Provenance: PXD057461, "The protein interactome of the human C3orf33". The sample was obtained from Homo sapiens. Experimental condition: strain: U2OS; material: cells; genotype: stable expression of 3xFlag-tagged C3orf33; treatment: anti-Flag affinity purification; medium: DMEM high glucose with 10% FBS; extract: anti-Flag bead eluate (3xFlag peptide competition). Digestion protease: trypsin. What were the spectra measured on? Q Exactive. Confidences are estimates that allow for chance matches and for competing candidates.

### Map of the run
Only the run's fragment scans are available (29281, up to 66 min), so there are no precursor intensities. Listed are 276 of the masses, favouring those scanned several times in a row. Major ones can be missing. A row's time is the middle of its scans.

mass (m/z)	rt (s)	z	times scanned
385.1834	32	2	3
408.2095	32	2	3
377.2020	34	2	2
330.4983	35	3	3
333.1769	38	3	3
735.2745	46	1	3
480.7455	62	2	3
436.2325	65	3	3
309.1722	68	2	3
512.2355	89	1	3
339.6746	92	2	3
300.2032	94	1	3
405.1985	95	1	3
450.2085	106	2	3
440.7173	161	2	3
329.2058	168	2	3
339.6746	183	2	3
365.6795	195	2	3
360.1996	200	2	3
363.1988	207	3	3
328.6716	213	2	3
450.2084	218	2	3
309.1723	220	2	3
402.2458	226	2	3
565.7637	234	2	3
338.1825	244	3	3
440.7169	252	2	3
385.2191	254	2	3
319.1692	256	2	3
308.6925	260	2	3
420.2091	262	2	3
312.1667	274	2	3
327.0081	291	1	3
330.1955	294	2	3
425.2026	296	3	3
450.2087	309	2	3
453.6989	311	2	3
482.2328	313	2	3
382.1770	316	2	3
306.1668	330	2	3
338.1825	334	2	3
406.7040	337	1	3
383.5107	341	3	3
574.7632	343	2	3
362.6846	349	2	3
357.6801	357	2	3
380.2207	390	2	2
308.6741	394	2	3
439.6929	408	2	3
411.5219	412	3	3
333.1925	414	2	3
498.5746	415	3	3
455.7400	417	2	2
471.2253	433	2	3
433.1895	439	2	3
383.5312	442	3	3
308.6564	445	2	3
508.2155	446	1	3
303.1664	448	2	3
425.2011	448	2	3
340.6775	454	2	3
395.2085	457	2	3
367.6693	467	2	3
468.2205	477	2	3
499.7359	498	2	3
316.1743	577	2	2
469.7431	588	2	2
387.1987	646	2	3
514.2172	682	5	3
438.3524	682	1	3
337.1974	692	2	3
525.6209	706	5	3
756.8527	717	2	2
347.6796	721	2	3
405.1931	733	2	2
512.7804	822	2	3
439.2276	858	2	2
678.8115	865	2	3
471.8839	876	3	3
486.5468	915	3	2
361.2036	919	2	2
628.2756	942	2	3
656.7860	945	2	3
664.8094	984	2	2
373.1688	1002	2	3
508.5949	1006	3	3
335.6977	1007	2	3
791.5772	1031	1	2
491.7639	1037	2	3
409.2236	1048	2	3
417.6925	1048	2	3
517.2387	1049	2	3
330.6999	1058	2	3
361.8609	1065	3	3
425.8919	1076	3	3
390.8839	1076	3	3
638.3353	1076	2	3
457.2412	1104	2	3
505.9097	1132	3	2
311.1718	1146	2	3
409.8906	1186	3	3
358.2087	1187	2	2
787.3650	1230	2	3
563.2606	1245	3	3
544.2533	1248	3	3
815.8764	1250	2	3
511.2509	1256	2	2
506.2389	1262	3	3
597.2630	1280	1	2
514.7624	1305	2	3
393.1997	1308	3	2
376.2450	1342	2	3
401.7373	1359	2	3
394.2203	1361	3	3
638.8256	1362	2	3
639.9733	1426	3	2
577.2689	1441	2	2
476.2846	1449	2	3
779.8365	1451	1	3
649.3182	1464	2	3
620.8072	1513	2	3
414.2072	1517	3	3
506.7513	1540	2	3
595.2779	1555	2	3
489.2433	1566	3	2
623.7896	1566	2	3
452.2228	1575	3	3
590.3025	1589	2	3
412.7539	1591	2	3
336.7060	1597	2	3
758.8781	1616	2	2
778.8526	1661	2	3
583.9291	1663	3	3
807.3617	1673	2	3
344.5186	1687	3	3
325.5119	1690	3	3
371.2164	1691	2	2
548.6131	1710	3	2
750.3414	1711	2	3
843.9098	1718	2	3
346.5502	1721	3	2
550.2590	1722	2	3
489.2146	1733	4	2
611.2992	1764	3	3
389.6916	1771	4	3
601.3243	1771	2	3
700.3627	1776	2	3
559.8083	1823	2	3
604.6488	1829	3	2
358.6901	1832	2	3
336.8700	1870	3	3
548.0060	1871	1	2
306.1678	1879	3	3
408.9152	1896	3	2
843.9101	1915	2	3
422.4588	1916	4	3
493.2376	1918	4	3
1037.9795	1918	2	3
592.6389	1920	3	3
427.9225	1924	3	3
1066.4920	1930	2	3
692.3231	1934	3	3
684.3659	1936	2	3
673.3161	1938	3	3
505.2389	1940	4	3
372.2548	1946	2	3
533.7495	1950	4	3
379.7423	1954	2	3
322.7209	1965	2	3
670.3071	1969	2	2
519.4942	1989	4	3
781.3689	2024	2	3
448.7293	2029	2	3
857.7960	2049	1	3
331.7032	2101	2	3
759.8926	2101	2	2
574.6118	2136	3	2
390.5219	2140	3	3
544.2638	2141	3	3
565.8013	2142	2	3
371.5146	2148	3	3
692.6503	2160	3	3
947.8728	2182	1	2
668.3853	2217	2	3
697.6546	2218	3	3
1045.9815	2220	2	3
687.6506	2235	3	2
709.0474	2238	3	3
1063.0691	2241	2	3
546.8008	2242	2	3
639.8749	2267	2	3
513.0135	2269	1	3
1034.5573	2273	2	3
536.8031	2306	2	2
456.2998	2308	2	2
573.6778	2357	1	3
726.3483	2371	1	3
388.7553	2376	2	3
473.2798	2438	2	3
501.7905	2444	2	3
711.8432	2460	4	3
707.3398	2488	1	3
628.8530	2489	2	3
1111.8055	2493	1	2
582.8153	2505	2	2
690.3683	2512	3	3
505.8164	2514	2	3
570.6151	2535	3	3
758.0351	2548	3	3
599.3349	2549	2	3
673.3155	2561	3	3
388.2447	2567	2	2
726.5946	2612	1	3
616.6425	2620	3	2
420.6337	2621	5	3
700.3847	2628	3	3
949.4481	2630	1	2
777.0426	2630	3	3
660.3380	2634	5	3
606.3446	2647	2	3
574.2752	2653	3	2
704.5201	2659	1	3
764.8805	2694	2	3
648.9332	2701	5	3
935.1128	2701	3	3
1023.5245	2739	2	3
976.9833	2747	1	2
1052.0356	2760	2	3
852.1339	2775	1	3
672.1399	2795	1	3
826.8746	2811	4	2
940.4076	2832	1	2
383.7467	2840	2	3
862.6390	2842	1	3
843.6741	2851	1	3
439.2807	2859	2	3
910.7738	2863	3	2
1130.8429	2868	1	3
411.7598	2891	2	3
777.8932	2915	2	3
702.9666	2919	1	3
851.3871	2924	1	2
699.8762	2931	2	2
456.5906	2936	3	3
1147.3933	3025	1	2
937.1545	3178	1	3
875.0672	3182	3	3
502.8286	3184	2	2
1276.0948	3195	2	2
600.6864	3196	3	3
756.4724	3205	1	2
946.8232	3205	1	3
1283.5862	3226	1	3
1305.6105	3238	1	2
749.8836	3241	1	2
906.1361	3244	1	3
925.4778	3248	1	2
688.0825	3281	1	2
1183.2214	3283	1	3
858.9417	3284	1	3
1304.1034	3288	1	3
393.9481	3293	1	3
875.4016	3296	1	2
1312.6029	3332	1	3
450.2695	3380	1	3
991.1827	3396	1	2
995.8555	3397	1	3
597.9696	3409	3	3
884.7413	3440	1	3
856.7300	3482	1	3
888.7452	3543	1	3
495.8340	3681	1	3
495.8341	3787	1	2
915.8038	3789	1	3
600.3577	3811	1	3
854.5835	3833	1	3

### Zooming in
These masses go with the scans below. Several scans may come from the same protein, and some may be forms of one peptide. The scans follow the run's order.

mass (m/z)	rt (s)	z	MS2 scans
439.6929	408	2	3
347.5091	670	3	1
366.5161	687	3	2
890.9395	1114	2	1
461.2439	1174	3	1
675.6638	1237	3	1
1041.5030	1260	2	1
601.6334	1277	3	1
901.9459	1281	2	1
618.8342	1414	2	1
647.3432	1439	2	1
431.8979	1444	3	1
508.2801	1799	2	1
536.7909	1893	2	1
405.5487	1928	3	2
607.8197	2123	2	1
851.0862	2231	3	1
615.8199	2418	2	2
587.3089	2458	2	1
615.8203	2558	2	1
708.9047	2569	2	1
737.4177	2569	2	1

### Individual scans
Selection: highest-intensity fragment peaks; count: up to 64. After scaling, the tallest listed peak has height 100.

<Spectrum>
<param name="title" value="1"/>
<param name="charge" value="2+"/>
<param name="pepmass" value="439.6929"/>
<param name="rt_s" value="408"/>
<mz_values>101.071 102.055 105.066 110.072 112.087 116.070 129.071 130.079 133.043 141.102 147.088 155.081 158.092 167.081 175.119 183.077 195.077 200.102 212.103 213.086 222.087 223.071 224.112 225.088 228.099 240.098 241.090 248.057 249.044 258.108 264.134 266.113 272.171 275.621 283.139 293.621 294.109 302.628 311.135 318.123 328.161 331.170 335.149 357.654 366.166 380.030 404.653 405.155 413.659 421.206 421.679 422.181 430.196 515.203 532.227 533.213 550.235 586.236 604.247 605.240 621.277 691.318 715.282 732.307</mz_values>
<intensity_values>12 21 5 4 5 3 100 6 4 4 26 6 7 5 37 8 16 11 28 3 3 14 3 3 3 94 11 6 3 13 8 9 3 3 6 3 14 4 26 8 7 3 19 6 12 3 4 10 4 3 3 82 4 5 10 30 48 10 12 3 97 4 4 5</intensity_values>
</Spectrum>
Likeliest peptide: EQAQSC(cam)R
Conf.: 0.99
Matched peaks: 101.07 imm(Q), 102.06 a1, 112.09 imm(R-NH3), 133.04 imm(C(cam)), 158.09 y1-NH3, 175.12 y1, 200.10 internal QA, 240.10 b2-H2O, 258.11 b2, 275.62 y4²⁺, 302.63 y5-NH3²⁺, 311.14 b3-H2O, 318.12 y2-NH3, 328.16 internal QAQ, 335.15 y2, 366.17 y6-H2O²⁺, 405.16 y3-NH3, 422.18 y3, 532.23 y4-H2O, 533.21 y4-NH3, 550.24 y4, 604.25 y5-NH3, 621.28 y5, 732.31 y6-NH3

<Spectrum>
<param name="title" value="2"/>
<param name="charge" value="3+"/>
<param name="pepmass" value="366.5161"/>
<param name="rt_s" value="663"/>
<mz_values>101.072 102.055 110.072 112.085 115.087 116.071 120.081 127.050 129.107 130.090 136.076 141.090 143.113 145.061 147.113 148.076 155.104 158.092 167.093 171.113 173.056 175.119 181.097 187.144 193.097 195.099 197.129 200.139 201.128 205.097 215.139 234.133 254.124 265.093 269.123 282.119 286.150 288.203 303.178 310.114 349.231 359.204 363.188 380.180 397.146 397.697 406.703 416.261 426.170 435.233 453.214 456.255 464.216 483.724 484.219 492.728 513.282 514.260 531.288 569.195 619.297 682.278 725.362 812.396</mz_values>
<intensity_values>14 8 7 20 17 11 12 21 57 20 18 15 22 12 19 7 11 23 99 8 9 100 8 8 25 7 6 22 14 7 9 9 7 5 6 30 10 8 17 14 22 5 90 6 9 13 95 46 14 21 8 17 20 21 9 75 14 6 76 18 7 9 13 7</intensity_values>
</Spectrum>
Likeliest peptide: LGDSH(cam)DLQR
Conf.: 0.75
Matched peaks: 101.07 imm(Q), 110.07 imm(H), 145.06 internal GD-CO, 158.09 y1-NH3, 171.11 b2, 173.06 internal GD, 175.12 y1, 254.12 internal SH(cam)-CO, 282.12 internal SH(cam), 286.15 y2-NH3, 303.18 y2, 310.11 internal H(cam)D, 363.19 y5²⁺, 397.15 internal DSH(cam), 397.70 y6-H2O²⁺, 406.70 y6²⁺, 416.26 y3, 453.21 b8-H2O²⁺, 464.22 y7²⁺, 483.72 y8-H2O²⁺, 484.22 y8-NH3²⁺, 492.73 y8²⁺, 513.28 y4-H2O, 514.26 y4-NH3, 531.29 y4, 682.28 b6, 725.36 y5, 812.40 y6

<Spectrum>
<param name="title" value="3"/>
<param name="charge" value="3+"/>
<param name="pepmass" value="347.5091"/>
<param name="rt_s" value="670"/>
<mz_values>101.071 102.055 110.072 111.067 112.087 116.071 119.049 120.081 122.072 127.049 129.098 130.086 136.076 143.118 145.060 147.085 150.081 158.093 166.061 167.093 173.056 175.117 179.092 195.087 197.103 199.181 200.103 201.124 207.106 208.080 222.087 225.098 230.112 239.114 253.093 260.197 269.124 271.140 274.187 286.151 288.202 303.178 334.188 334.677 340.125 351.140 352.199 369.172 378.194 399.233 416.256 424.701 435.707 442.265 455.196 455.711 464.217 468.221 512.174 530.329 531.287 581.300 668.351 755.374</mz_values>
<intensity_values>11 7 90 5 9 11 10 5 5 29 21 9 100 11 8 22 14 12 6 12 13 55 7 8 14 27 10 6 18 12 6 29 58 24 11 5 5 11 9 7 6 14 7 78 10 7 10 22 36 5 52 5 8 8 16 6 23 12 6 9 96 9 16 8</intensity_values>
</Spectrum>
Likeliest peptide: LGDSHDLQR
Conf.: 0.99
Matched peaks: 101.07 imm(Q), 110.07 imm(H), 112.09 imm(R-NH3), 143.12 a2, 145.06 internal GD-CO, 158.09 y1-NH3, 173.06 internal GD, 175.12 y1, 197.10 internal SH-CO, 225.10 internal SH, 253.09 internal HD, 286.15 y2-NH3, 303.18 y2, 334.68 y5²⁺, 340.13 internal DSH, 378.19 y6²⁺, 399.23 y3-NH3, 416.26 y3, 424.70 b8-H2O²⁺, 435.71 y7²⁺, 455.71 y8-NH3²⁺, 464.22 y8²⁺, 531.29 y4, 668.35 y5, 755.37 y6

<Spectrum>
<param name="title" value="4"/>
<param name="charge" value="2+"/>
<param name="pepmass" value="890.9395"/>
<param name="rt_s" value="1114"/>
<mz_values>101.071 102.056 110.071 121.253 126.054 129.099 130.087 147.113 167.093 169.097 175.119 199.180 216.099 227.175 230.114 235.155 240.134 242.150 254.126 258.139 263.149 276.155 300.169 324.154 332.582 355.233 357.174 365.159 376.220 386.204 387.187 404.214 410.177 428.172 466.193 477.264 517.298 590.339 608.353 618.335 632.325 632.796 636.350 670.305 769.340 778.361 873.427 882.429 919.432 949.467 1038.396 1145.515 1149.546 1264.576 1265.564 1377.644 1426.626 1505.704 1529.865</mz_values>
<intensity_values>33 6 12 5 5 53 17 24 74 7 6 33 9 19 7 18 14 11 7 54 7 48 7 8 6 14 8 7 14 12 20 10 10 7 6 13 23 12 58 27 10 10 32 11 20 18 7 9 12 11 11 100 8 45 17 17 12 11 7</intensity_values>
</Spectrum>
Likeliest peptide: LIQSH(cam)PESAEDLQEK
Conf.: 0.90
Matched peaks: 101.07 imm(Q), 102.06 imm(E), 110.07 imm(H), 130.09 y1-NH3, 147.11 y1, 199.18 a2, 216.10 internal QS, 227.18 b2, 242.15 internal IQ, 276.16 y2, 355.23 b3, 357.17 internal DLQ, 386.20 y3-H2O, 387.19 y3-NH3, 404.21 y3, 410.18 internal QSH(cam), 517.30 y4, 608.35 a5, 618.34 b5-H2O, 632.33 y5, 632.80 b11²⁺, 636.35 b5, 670.31 y11²⁺, 769.34 y13-NH3²⁺, 882.43 precursor-NH3²⁺, 919.43 y8, 949.47 b8, 1145.52 y10, 1149.55 b10, 1264.58 b11, 1377.64 b12, 1426.63 y12, 1505.70 b13

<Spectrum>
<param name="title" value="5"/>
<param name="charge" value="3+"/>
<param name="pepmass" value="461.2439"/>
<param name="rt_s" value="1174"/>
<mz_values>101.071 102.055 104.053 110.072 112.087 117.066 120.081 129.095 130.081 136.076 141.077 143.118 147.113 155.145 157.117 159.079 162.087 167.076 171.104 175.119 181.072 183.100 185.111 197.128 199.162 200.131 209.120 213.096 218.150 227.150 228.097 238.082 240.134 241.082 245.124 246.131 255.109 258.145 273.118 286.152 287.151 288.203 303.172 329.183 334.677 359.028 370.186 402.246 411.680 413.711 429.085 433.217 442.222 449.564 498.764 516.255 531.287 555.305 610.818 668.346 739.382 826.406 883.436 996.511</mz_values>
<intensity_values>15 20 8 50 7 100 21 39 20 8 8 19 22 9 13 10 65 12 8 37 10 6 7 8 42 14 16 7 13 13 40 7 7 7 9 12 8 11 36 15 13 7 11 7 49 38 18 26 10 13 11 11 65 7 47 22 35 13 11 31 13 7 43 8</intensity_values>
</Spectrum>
Likeliest peptide: (cam)-SQLLGSAHEVQR
Conf.: 0.70
Matched peaks: 101.07 imm(Q), 102.06 imm(E), 110.07 imm(H), 112.09 imm(R-NH3), 117.07 a1, 175.12 y1, 240.13 internal LGS-H2O, 245.12 a2, 255.11 b2-H2O, 258.15 internal LGS, 273.12 b2, 286.15 y2-NH3, 329.18 internal LGSA, 334.68 y5²⁺, 402.25 y3, 413.71 y7²⁺, 433.22 y8-H2O²⁺, 442.22 y8²⁺, 498.76 y9²⁺, 531.29 y4, 555.31 y10²⁺, 610.82 y11-NH3²⁺, 668.35 y5, 739.38 y6, 883.44 y8, 996.51 y9

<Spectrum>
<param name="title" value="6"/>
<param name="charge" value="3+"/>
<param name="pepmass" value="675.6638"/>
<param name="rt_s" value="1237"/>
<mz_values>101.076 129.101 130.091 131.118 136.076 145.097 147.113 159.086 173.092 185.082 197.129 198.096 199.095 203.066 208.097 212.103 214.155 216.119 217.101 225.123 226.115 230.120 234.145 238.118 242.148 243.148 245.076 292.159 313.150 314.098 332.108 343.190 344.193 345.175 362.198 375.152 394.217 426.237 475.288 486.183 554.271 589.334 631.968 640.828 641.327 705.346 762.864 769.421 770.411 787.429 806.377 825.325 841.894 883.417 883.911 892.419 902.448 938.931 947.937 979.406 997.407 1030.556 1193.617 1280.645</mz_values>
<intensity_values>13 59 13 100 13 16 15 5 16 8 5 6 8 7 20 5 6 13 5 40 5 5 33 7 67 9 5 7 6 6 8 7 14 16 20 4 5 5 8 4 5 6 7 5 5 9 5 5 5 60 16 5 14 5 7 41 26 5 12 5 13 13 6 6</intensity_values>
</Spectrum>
Likeliest peptide: LQTASDESYKDPTNIQSK
Conf.: 0.99
Matched peaks: 129.10 y1-H2O, 136.08 imm(Y), 147.11 y1, 173.09 y3-NH3²⁺, 203.07 internal SD, 214.16 a2, 225.12 b2-NH3, 234.15 y2, 242.15 b2, 245.08 internal DE, 313.15 internal PTN, 314.10 internal SDE-H2O, 332.11 internal SDE, 344.19 y3-H2O, 345.18 y3-NH3, 362.20 y3, 375.15 internal TASD, 394.22 y7²⁺, 426.24 internal PTNI, 475.29 y4, 589.33 y5, 640.83 y11²⁺, 641.33 internal PTNIQS, 705.35 y12²⁺, 762.86 y13²⁺, 769.42 y7-H2O, 770.41 y7-NH3, 787.43 y7, 806.38 y14²⁺, 841.89 y15²⁺, 883.42 y16-H2O²⁺, 883.91 y16-NH3²⁺, 892.42 y16²⁺, 902.45 y8, 947.94 y17-NH3²⁺, 1030.56 y9, 1193.62 y10, 1280.65 y11

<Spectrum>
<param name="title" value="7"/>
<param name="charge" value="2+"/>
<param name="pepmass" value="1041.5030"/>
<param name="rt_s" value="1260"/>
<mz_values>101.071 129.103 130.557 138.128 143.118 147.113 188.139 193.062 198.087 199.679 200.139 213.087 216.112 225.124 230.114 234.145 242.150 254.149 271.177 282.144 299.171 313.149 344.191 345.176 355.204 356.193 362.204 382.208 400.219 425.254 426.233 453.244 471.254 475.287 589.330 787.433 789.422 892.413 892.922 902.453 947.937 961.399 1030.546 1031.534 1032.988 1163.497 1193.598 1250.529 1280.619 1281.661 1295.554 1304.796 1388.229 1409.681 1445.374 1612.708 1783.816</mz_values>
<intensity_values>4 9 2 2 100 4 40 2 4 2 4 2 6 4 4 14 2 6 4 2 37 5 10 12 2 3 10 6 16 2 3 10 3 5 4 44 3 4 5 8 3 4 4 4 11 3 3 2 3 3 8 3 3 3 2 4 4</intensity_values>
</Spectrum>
Relative to scan 6, the neutral mass is about 57.02 Da heavier. Recurring here: scan 6's y3, y4, y5, y7, y8, y9, y10 and y16²⁺. Shifted by that mass: that scan's b2 to 299.17.
Likeliest peptide: (cam)-LQTASDESYKDPTNIQSK
Conf.: 0.70
Matched peaks: 101.07 imm(Q), 129.10 y1-H2O, 143.12 a1, 147.11 y1, 213.09 internal DP, 230.11 internal QT, 234.15 y2, 242.15 internal IQ, 271.18 a2, 282.14 b2-NH3, 299.17 b2, 313.15 internal PTN, 344.19 y3-H2O, 345.18 y3-NH3, 356.19 internal NIQ, 362.20 y3, 382.21 b3-H2O, 400.22 b3, 426.23 internal PTNI, 453.24 b4-H2O, 471.25 b4, 475.29 y4, 589.33 y5, 787.43 y7, 892.41 y16²⁺, 892.92 y16²⁺ iso1, 902.45 y8, 947.94 y17-NH3²⁺, 1030.55 y9, 1032.99 precursor-NH3²⁺, 1193.60 y10, 1295.55 b11, 1409.68 y12, 1783.82 y16

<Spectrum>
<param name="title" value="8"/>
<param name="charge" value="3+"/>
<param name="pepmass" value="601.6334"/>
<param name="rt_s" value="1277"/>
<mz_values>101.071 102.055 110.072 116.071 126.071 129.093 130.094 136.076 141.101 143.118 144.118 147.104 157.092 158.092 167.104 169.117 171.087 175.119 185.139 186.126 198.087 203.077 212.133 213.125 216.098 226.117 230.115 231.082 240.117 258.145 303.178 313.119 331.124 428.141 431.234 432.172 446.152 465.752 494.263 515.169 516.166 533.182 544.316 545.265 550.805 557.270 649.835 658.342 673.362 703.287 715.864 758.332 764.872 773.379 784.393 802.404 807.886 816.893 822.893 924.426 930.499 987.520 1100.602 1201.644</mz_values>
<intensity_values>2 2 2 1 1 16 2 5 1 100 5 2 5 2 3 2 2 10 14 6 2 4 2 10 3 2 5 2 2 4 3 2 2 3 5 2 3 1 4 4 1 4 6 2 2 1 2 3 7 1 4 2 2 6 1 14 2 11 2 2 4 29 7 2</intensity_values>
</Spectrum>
Likeliest peptide: (cam)-LSDDNTIGKEEIQQR
Conf.: 0.85
Matched peaks: 101.07 imm(Q), 102.06 imm(E), 143.12 a1, 158.09 y1-NH3, 175.12 y1, 198.09 internal NT-H2O, 216.10 internal NT, 258.15 b2, 303.18 y2, 331.12 internal DNT, 431.23 y3, 446.15 internal DDNT, 465.75 y7²⁺, 494.26 y8²⁺, 544.32 y4, 550.81 y9²⁺, 649.84 y11-NH3²⁺, 673.36 y5, 703.29 b6, 715.86 y12²⁺, 773.38 y13²⁺, 784.39 y6-H2O, 802.40 y6, 807.89 y14-H2O²⁺, 816.89 y14²⁺, 930.50 y7, 987.52 y8, 1100.60 y9, 1201.64 y10

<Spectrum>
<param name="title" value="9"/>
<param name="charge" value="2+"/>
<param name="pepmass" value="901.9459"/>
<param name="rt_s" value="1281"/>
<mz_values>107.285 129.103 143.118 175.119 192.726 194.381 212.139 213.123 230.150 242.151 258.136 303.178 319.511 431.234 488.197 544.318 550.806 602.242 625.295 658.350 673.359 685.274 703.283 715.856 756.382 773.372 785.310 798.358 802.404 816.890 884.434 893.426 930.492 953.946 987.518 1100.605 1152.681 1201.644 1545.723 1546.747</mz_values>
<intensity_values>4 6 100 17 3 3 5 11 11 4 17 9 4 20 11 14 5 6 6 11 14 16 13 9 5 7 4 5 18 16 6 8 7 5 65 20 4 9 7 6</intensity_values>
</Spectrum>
Same neutral mass as scan 8, at another charge and at about the same time. Recurring here: that scan's y7, y8, y9, y9²⁺, y10, y12²⁺, y13²⁺ and y14²⁺.
Likeliest peptide: (cam)-LSDDNTIGKEEIQQR
Conf.: 0.90
Matched peaks: 143.12 a1, 175.12 y1, 230.15 a2, 242.15 internal IQ, 303.18 y2, 431.23 y3, 488.20 b4, 544.32 y4, 550.81 y9²⁺, 602.24 b5, 658.35 y11²⁺, 673.36 y5, 685.27 b6-H2O, 703.28 b6, 715.86 y12²⁺, 773.37 y13²⁺, 798.36 b7-H2O, 802.40 y6, 816.89 y14²⁺, 893.43 precursor-NH3²⁺, 930.49 y7, 987.52 y8, 1100.61 y9, 1201.64 y10, 1545.72 y13

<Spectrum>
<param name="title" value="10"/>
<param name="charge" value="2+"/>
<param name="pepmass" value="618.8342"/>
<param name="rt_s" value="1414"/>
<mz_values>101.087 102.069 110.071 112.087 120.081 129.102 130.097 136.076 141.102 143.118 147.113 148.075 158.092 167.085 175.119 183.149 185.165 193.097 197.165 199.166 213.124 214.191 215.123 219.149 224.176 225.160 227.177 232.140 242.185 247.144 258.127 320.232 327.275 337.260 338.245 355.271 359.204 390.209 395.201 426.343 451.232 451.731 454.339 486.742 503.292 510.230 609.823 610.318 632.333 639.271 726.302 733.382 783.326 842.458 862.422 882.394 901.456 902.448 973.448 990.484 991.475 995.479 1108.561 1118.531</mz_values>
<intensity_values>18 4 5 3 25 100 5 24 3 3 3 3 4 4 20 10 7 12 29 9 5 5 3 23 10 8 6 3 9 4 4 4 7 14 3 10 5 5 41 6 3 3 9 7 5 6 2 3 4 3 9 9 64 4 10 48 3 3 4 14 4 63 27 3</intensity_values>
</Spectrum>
Likeliest peptide: KLLVGSEDYGR
Conf.: 0.99
Matched peaks: 112.09 imm(R-NH3), 136.08 imm(Y), 158.09 y1-NH3, 175.12 y1, 214.19 a2, 224.18 b2-H2O, 225.16 b2-NH3, 227.18 internal LL, 232.14 y2, 242.19 b2, 327.28 a3, 337.26 b3-H2O, 338.25 b3-NH3, 355.27 b3, 395.20 y3, 426.34 a4, 454.34 b4, 510.23 y4, 609.82 precursor-H2O²⁺, 610.32 precursor-NH3²⁺, 639.27 y5, 726.30 y6, 783.33 y7, 842.46 b8, 882.39 y8, 995.48 y9, 1108.56 y10

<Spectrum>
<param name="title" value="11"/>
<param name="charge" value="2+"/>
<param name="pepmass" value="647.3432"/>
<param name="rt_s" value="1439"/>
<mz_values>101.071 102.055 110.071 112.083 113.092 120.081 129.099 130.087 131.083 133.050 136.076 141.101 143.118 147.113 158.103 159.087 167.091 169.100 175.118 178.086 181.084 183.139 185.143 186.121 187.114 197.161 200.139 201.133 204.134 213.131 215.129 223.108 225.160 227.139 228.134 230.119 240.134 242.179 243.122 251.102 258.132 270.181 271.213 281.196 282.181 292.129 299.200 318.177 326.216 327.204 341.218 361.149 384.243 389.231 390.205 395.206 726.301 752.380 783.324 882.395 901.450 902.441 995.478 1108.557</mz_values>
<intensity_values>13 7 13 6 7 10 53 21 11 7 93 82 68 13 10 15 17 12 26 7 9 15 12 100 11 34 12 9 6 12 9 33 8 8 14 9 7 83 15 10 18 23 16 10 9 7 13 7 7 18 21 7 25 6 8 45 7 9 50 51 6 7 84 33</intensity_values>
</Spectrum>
Compared with scan 10, the neutral mass is about 57.02 Da heavier. The peaks in common include that scan's y1, y3, y6, y7, y8, y9 and y10.
Likeliest peptide: (cam)-KLLVGSEDYGR
Conf.: 0.55
Also possible: K(cam)LLVGSEDYGR, probability 0.35
Matched peaks (first sequence): 102.06 imm(E), 136.08 imm(Y), 175.12 y1, 186.12 b1, 270.18 internal LVG, 271.21 a2, 281.20 b2-H2O, 282.18 b2-NH3, 395.21 y3, 726.30 y6, 783.32 y7, 882.40 y8, 995.48 y9, 1108.56 y10

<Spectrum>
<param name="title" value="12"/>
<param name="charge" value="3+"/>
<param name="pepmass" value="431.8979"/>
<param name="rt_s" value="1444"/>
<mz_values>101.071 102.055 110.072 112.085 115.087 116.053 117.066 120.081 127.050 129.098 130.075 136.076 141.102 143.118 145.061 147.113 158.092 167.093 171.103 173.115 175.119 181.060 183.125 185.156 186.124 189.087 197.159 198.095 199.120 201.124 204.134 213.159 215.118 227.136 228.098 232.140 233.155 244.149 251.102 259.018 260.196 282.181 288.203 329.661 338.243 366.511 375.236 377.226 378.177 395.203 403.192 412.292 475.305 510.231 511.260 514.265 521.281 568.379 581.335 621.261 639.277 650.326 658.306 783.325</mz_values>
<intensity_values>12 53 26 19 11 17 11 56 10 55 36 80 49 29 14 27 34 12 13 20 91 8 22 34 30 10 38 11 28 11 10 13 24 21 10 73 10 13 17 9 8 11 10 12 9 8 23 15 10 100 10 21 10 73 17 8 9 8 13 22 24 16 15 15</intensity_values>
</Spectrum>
Against scan 10, this peptide measures about 57.02 Da heavier. Recurring here: that scan's y1, y2, y3, y4, y5 and y7. Shifted by that mass: that scan's b3 to 412.29.
Likeliest peptide: (cam)-KLLVGSEDYGR
Conf.: 0.85
Matched peaks: 102.06 imm(E), 117.07 internal GS-CO, 127.05 internal GS-H2O, 136.08 imm(Y), 141.10 b2-H2O²⁺, 145.06 internal GS, 158.09 y1-NH3, 175.12 y1, 186.12 b1, 213.16 internal LV, 232.14 y2, 282.18 b2-NH3, 378.18 y3-NH3, 395.20 y3, 412.29 b3, 510.23 y4, 568.38 b5, 621.26 y5-H2O, 639.28 y5, 783.33 y7

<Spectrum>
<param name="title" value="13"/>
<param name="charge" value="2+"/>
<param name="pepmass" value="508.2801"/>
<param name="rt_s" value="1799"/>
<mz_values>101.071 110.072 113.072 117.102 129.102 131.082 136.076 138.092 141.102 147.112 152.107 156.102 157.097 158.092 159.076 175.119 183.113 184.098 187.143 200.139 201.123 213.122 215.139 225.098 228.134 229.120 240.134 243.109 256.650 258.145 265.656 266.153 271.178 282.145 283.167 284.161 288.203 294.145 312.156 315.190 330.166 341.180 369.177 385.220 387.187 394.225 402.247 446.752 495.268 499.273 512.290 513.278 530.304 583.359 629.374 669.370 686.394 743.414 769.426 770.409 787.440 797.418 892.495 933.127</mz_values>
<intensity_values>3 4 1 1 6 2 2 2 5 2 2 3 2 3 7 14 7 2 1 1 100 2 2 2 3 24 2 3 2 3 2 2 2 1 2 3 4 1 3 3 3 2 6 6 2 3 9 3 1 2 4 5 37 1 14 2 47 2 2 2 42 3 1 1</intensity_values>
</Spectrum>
Likeliest peptide: DLTGVQNLR
Conf.: 0.99
Matched peaks: 101.07 imm(Q), 129.10 internal GV-CO, 131.08 internal TG-CO, 157.10 internal GV, 158.09 y1-NH3, 159.08 internal TG, 175.12 y1, 187.14 internal LT-CO, 200.14 internal VQ-CO, 201.12 a2, 215.14 internal LT, 228.13 internal VQ, 229.12 b2, 240.13 internal TGV-H2O, 243.11 internal QN, 258.15 internal TGV, 265.66 y4²⁺, 271.18 y2-NH3, 288.20 y2, 312.16 b3-H2O, 315.19 y5²⁺, 330.17 b3, 369.18 b4-H2O, 385.22 y3-NH3, 387.19 b4, 394.23 y7²⁺, 402.25 y3, 499.27 precursor-H2O²⁺, 512.29 y4-H2O, 513.28 y4-NH3, 530.30 y4, 629.37 y5, 669.37 y6-NH3, 686.39 y6, 769.43 y7-H2O, 770.41 y7-NH3, 787.44 y7

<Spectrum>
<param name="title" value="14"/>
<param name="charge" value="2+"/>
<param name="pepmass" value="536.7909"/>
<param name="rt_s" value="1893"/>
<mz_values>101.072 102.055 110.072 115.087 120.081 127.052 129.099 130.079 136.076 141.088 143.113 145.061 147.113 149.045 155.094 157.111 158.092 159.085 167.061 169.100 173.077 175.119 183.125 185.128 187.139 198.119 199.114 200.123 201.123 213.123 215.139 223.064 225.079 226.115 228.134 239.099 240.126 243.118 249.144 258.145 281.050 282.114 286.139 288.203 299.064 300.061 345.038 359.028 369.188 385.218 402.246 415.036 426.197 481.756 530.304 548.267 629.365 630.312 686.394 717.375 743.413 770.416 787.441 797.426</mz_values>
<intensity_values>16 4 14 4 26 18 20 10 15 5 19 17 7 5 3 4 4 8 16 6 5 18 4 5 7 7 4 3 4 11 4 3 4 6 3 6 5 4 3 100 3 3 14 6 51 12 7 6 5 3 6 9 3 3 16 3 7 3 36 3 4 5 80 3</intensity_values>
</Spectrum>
Relative to scan 13, this peptide measures about 57.02 Da heavier. Shared peaks include scan 13's y1, y2, y3, y4, y6 and y7. Moved by the same mass: that scan's b2 to 286.14.
Likeliest peptide: (cam)-DLTGVQNLR
Conf.: 0.60
Also possible: D(cam)LTGVQNLR, probability 0.10
Matched peaks (first sequence): 101.07 imm(Q), 145.06 a1, 158.09 y1-NH3, 175.12 y1, 215.14 internal LT, 228.13 internal VQ, 258.15 a2, 286.14 b2, 288.20 y2, 385.22 y3-NH3, 402.25 y3, 426.20 b4-H2O, 530.30 y4, 686.39 y6, 770.42 y7-NH3, 787.44 y7

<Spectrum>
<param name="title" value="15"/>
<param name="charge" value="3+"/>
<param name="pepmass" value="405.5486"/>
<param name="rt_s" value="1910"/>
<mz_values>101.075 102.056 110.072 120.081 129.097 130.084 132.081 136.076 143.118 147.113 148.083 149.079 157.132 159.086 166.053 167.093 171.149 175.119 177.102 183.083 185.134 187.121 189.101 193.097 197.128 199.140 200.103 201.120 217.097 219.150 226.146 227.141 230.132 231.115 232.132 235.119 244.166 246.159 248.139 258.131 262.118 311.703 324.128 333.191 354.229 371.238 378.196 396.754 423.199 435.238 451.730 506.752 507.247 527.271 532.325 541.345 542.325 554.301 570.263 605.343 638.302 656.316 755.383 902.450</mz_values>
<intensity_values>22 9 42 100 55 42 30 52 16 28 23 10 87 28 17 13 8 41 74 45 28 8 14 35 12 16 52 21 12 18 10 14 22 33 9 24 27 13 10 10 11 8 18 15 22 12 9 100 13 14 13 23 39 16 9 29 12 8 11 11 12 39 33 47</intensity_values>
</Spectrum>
Likeliest peptide: LAQFVEH(cam)WK
Conf.: 0.75
Matched peaks: 102.06 imm(E), 110.07 imm(H), 120.08 imm(F), 147.11 y1, 157.13 a2, 333.19 y2, 378.20 y5²⁺, 423.20 internal VEH(cam), 451.73 y6²⁺, 506.75 y7-H2O²⁺, 507.25 y7-NH3²⁺, 527.27 y3, 570.26 internal FVEH(cam), 638.30 y4-H2O, 656.32 y4, 755.38 y5, 902.45 y6

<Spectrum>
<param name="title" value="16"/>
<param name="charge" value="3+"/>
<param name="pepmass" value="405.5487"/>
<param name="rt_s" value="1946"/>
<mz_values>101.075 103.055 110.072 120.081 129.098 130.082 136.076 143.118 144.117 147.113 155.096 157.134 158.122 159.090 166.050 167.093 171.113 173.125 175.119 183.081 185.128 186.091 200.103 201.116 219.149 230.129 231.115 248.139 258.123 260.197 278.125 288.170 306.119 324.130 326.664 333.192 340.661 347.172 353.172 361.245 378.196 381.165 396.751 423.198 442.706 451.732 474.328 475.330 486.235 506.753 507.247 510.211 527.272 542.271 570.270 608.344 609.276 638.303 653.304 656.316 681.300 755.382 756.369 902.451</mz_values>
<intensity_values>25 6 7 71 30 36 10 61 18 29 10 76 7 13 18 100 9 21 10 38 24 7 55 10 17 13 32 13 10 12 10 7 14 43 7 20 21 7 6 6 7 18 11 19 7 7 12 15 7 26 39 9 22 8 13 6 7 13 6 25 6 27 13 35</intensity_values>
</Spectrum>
Likeliest peptide: LAQFVEH(cam)WK
Conf.: 0.75
Matched peaks: 110.07 imm(H), 120.08 imm(F), 147.11 y1, 157.13 a2, 159.09 imm(W), 185.13 b2, 333.19 y2, 347.17 internal AQF, 378.20 y5²⁺, 423.20 internal VEH(cam), 451.73 y6²⁺, 506.75 y7-H2O²⁺, 507.25 y7-NH3²⁺, 510.21 internal EH(cam)W, 527.27 y3, 542.27 y8-H2O²⁺, 570.27 internal FVEH(cam), 609.28 internal VEH(cam)W, 638.30 y4-H2O, 656.32 y4, 755.38 y5, 902.45 y6

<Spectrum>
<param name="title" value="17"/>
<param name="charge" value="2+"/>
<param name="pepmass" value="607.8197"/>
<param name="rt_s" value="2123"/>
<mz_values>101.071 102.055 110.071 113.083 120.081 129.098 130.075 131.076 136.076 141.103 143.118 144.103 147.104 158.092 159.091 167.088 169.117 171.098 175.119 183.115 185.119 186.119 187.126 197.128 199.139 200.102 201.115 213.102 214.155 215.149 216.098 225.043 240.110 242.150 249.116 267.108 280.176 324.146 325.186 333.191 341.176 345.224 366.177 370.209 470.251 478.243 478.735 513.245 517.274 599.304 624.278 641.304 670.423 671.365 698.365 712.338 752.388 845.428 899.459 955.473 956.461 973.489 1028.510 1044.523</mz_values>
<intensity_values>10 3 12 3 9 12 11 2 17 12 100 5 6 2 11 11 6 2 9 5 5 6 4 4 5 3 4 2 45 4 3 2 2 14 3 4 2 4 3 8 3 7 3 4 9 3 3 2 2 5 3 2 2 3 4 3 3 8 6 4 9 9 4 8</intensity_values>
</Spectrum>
Likeliest peptide: (cam)-LAQFVEHWK
Conf.: 0.85
Matched peaks: 101.07 imm(Q), 102.06 imm(E), 110.07 imm(H), 120.08 imm(F), 143.12 a1, 159.09 imm(W), 200.10 internal AQ, 214.16 a2, 242.15 b2, 267.11 internal EH, 324.15 internal HW, 333.19 y2, 341.18 y5-NH3²⁺, 366.18 internal VEH, 370.21 b3, 470.25 y3, 478.24 y7-H2O²⁺, 478.74 y7-NH3²⁺, 513.25 internal FVEH, 517.27 b4, 698.37 y5, 845.43 y6, 955.47 y7-H2O, 956.46 y7-NH3, 973.49 y7, 1044.52 y8

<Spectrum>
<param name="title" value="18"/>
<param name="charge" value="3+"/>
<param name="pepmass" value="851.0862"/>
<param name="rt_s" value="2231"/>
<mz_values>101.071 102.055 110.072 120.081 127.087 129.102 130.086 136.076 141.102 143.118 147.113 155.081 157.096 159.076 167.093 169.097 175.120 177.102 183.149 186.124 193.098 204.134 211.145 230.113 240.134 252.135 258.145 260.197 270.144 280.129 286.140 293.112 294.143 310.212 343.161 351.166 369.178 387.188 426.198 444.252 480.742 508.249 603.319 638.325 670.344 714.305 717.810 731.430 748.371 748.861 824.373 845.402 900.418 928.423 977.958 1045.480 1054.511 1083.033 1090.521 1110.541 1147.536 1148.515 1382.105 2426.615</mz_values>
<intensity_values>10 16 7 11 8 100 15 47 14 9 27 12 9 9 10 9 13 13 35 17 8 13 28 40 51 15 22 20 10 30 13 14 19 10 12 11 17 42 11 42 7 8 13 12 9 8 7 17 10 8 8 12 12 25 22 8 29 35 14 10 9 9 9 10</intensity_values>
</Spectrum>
Likeliest peptide: EKEPIVGSTDYGK(cam)DEDSAEALLK
Conf.: 0.20
Also possible: EKEPIVGSTDYGKDE(cam)DSAEALLK, probability 0.10
Matched peaks (first sequence): 102.06 a1, 129.10 y1-H2O, 130.09 y1-NH3, 136.08 imm(Y), 147.11 y1, 240.13 b2-H2O, 258.15 b2, 260.20 y2, 310.21 internal PIV, 369.18 b3-H2O, 387.19 b3, 638.33 y11²⁺, 731.43 y7, 748.37 y13²⁺, 845.40 precursor-NH3³⁺, 928.42 y17²⁺, 977.96 y18²⁺, 1083.03 y20²⁺, 1090.52 y10

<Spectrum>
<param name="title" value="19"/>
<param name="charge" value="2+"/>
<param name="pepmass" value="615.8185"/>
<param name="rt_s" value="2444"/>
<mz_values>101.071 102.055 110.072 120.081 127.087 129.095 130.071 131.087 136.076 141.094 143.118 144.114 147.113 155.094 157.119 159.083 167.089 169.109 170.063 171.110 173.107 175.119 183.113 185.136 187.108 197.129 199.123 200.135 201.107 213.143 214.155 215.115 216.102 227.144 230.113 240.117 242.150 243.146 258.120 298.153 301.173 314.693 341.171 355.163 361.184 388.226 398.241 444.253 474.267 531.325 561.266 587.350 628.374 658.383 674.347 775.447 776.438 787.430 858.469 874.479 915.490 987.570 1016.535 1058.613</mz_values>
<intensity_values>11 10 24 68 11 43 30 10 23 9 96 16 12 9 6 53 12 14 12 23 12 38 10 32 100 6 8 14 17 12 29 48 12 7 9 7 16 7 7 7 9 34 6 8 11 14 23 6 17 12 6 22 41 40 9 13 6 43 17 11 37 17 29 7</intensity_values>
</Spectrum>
Likeliest peptide: DVTGAEALLE(cam)R
Conf.: 0.90
Matched peaks: 102.06 imm(E), 175.12 y1, 187.11 a2, 230.11 internal TGA, 355.16 b4-H2O, 361.18 y2, 474.27 y3, 587.35 y4, 658.38 y5, 787.43 y6, 858.47 y7, 915.49 y8, 1016.54 y9

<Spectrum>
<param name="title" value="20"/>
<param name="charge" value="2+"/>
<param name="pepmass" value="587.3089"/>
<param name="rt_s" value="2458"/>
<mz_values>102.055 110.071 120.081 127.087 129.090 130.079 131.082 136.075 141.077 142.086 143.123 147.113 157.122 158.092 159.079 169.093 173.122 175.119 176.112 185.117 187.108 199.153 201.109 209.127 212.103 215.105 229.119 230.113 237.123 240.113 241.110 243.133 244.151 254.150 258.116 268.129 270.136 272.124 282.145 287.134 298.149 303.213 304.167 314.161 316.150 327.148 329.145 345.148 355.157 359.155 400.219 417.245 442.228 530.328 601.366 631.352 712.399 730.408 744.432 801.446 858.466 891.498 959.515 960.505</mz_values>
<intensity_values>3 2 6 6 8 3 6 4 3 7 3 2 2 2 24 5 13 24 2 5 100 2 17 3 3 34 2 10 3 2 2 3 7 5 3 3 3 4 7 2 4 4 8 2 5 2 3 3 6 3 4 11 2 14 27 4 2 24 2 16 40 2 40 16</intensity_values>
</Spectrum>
Against scan 19, this peptide measures about 57.02 Da lighter. Recurring here: that scan's y1. Moved by the same mass: that scan's y3 to 417.25, y4 to 530.33, y5 to 601.37, y6 to 730.41, y7 to 801.45.
Likeliest peptide: DVTGAEALLER
Conf.: 0.99
Matched peaks: 102.06 imm(E), 158.09 y1-NH3, 175.12 y1, 187.11 a2, 212.10 internal TGA-H2O, 215.11 b2, 230.11 internal TGA, 243.13 internal LE, 272.12 internal AEA, 287.13 y2-NH3, 316.15 b3, 329.15 internal GAEA, 355.16 b4-H2O, 359.16 internal TGAE, 400.22 y3-NH3, 417.25 y3, 530.33 y4, 601.37 y5, 712.40 y6-H2O, 730.41 y6, 801.45 y7, 858.47 y8, 959.52 y9

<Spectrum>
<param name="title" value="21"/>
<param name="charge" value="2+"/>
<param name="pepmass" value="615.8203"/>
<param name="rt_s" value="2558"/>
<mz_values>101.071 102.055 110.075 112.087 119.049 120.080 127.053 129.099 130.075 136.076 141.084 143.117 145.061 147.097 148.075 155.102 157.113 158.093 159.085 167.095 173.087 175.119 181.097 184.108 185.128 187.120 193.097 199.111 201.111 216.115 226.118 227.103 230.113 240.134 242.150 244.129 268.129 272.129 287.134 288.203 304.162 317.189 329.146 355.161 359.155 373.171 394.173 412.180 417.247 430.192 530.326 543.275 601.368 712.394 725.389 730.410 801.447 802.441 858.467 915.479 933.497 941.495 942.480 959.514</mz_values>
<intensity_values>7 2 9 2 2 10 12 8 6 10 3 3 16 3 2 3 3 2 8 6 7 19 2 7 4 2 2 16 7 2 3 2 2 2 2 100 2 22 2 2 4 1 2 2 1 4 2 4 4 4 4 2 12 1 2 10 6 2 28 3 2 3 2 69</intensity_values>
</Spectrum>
Against scan 20, this peptide measures about 57.02 Da heavier. Shared peaks include that scan's y1, y3, y4, y5, y6, y7, y8 and y9. Moved by the same mass: that scan's b3 to 373.17.
Likeliest peptide: (cam)-DVTGAEALLER
Conf.: 0.55
Also possible: D(cam)VTGAEALLER, probability 0.10
Matched peaks (first sequence): 102.06 imm(E), 112.09 imm(R-NH3), 145.06 a1, 158.09 y1-NH3, 175.12 y1, 185.13 internal AL, 230.11 internal TGA, 244.13 a2, 287.13 y2-NH3, 304.16 y2, 329.15 internal GAEA, 355.16 b3-H2O, 359.16 internal TGAE, 373.17 b3, 412.18 b4-H2O, 417.25 y3, 430.19 b4, 530.33 y4, 601.37 y5, 712.39 y6-H2O, 730.41 y6, 801.45 y7, 858.47 y8, 941.50 y9-H2O, 942.48 y9-NH3, 959.51 y9

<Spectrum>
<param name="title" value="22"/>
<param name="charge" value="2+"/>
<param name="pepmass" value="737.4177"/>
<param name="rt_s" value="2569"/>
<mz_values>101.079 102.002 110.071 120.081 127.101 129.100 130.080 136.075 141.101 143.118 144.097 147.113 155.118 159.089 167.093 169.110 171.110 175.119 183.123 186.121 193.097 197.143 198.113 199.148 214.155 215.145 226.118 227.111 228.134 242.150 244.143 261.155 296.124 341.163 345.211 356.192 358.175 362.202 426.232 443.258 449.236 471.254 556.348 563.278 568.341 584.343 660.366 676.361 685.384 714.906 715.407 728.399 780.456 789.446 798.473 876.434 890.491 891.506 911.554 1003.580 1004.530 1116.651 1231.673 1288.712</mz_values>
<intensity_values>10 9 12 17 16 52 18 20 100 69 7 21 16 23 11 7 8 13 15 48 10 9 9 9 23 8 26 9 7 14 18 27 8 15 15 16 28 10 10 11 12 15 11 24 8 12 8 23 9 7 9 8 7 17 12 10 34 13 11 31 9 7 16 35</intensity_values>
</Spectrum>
Likeliest peptide: (cam)-KGDILTLLNSTNK
Conf.: 0.80
Also possible: K(cam)GDILTLLNSTNK, probability 0.10
Matched peaks (first sequence): 129.10 y1-H2O, 147.11 y1, 186.12 b1, 226.12 b2-NH3, 261.16 y2, 358.18 b3, 362.20 y3, 443.26 a4, 449.24 y4, 471.25 b4, 556.35 a5, 563.28 y5, 584.34 b5, 676.36 y6, 685.38 b6, 780.46 b7-H2O, 789.45 y7, 798.47 b7, 890.49 y8, 911.55 b8, 1003.58 y9, 1116.65 y10, 1231.67 y11, 1288.71 y12

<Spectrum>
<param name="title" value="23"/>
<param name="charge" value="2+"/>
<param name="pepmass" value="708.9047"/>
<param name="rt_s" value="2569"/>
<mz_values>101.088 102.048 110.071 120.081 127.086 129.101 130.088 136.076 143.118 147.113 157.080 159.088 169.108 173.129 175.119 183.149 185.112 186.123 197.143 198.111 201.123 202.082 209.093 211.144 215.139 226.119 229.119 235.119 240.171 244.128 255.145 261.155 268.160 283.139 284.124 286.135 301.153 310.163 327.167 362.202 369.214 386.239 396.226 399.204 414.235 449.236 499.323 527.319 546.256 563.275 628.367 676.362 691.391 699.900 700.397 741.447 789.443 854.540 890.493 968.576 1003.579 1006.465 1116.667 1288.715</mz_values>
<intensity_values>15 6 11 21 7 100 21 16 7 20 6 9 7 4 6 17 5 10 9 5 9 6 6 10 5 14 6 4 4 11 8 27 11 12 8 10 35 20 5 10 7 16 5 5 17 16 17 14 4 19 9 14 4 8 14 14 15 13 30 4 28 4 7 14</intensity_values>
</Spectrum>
Likeliest peptide: KGDILTLLNSTNK
Conf.: 0.99
Matched peaks: 129.10 y1-H2O, 130.09 y1-NH3, 147.11 y1, 186.12 b2, 201.12 internal DI-CO, 202.08 internal NS, 215.14 internal LT, 229.12 internal DI, 244.13 y2-NH3, 261.16 y2, 283.14 b3-H2O, 284.12 b3-NH3, 301.15 b3, 362.20 y3, 386.24 a4, 396.23 b4-H2O, 414.24 b4, 449.24 y4, 499.32 a5, 527.32 b5, 546.26 y5-NH3, 563.28 y5, 628.37 b6, 676.36 y6, 699.90 precursor-H2O²⁺, 700.40 precursor-NH3²⁺, 741.45 b7, 789.44 y7, 854.54 b8, 890.49 y8, 968.58 b9, 1003.58 y9, 1116.67 y10, 1288.72 y12

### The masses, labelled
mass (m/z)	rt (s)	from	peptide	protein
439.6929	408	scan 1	EQAQSC(cam)R	SPTAN1
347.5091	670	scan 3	LGDSHDLQR	SPTAN1
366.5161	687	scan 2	LGDSH(cam)DLQR (uncertain)	SPTAN1, if the peptide is right
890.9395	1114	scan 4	LIQSH(cam)PESAEDLQEK	SPTAN1
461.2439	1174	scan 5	(cam)-SQLLGSAHEVQR (uncertain)	SPTAN1, if the peptide is right
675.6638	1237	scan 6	LQTASDESYKDPTNIQSK	SPTAN1
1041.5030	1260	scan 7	(cam)-LQTASDESYKDPTNIQSK (uncertain)	SPTAN1, if the peptide is right
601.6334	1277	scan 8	(cam)-LSDDNTIGKEEIQQR	SPTAN1
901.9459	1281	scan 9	(cam)-LSDDNTIGKEEIQQR	SPTAN1
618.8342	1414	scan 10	KLLVGSEDYGR	SPTAN1
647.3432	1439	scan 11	(cam)-KLLVGSEDYGR (site uncertain)	SPTAN1
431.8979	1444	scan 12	(cam)-KLLVGSEDYGR	SPTAN1
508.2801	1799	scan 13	DLTGVQNLR	SPTAN1
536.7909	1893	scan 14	(cam)-DLTGVQNLR (uncertain)	SPTAN1, if the peptide is right
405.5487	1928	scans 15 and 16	LAQFVEH(cam)WK (uncertain)	SPTAN1, if the peptide is right
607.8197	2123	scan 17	(cam)-LAQFVEHWK	SPTAN1
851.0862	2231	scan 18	EKEPIVGSTDYGK(cam)DEDSAEALLK (only a guess)	SPTAN1, if the peptide is right
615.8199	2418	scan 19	DVTGAEALLE(cam)R	SPTAN1
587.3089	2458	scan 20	DVTGAEALLER	SPTAN1
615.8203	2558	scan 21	(cam)-DVTGAEALLER (uncertain)	SPTAN1, if the peptide is right
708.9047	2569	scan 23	KGDILTLLNSTNK	SPTAN1
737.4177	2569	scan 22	(cam)-KGDILTLLNSTNK (site uncertain)	SPTAN1

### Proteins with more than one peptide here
- Scans 1, 3, 4, 6, 8, 9, 10, 11, 12, 13, 17, 19, 20, 22 and 23: 10 peptides of Spectrin alpha chain, non-erythrocytic 1 (SPTAN1, Q13813). These scans cover residues 951-957, 990-1002, 1299-1313, 1335-1343, 1370-1380, 1571-1588, 1784-1803 and 1830-1853 of its 2472 residues. Scans 2, 5, 7, 14, 15, 16, 18 and 21 may belong here too.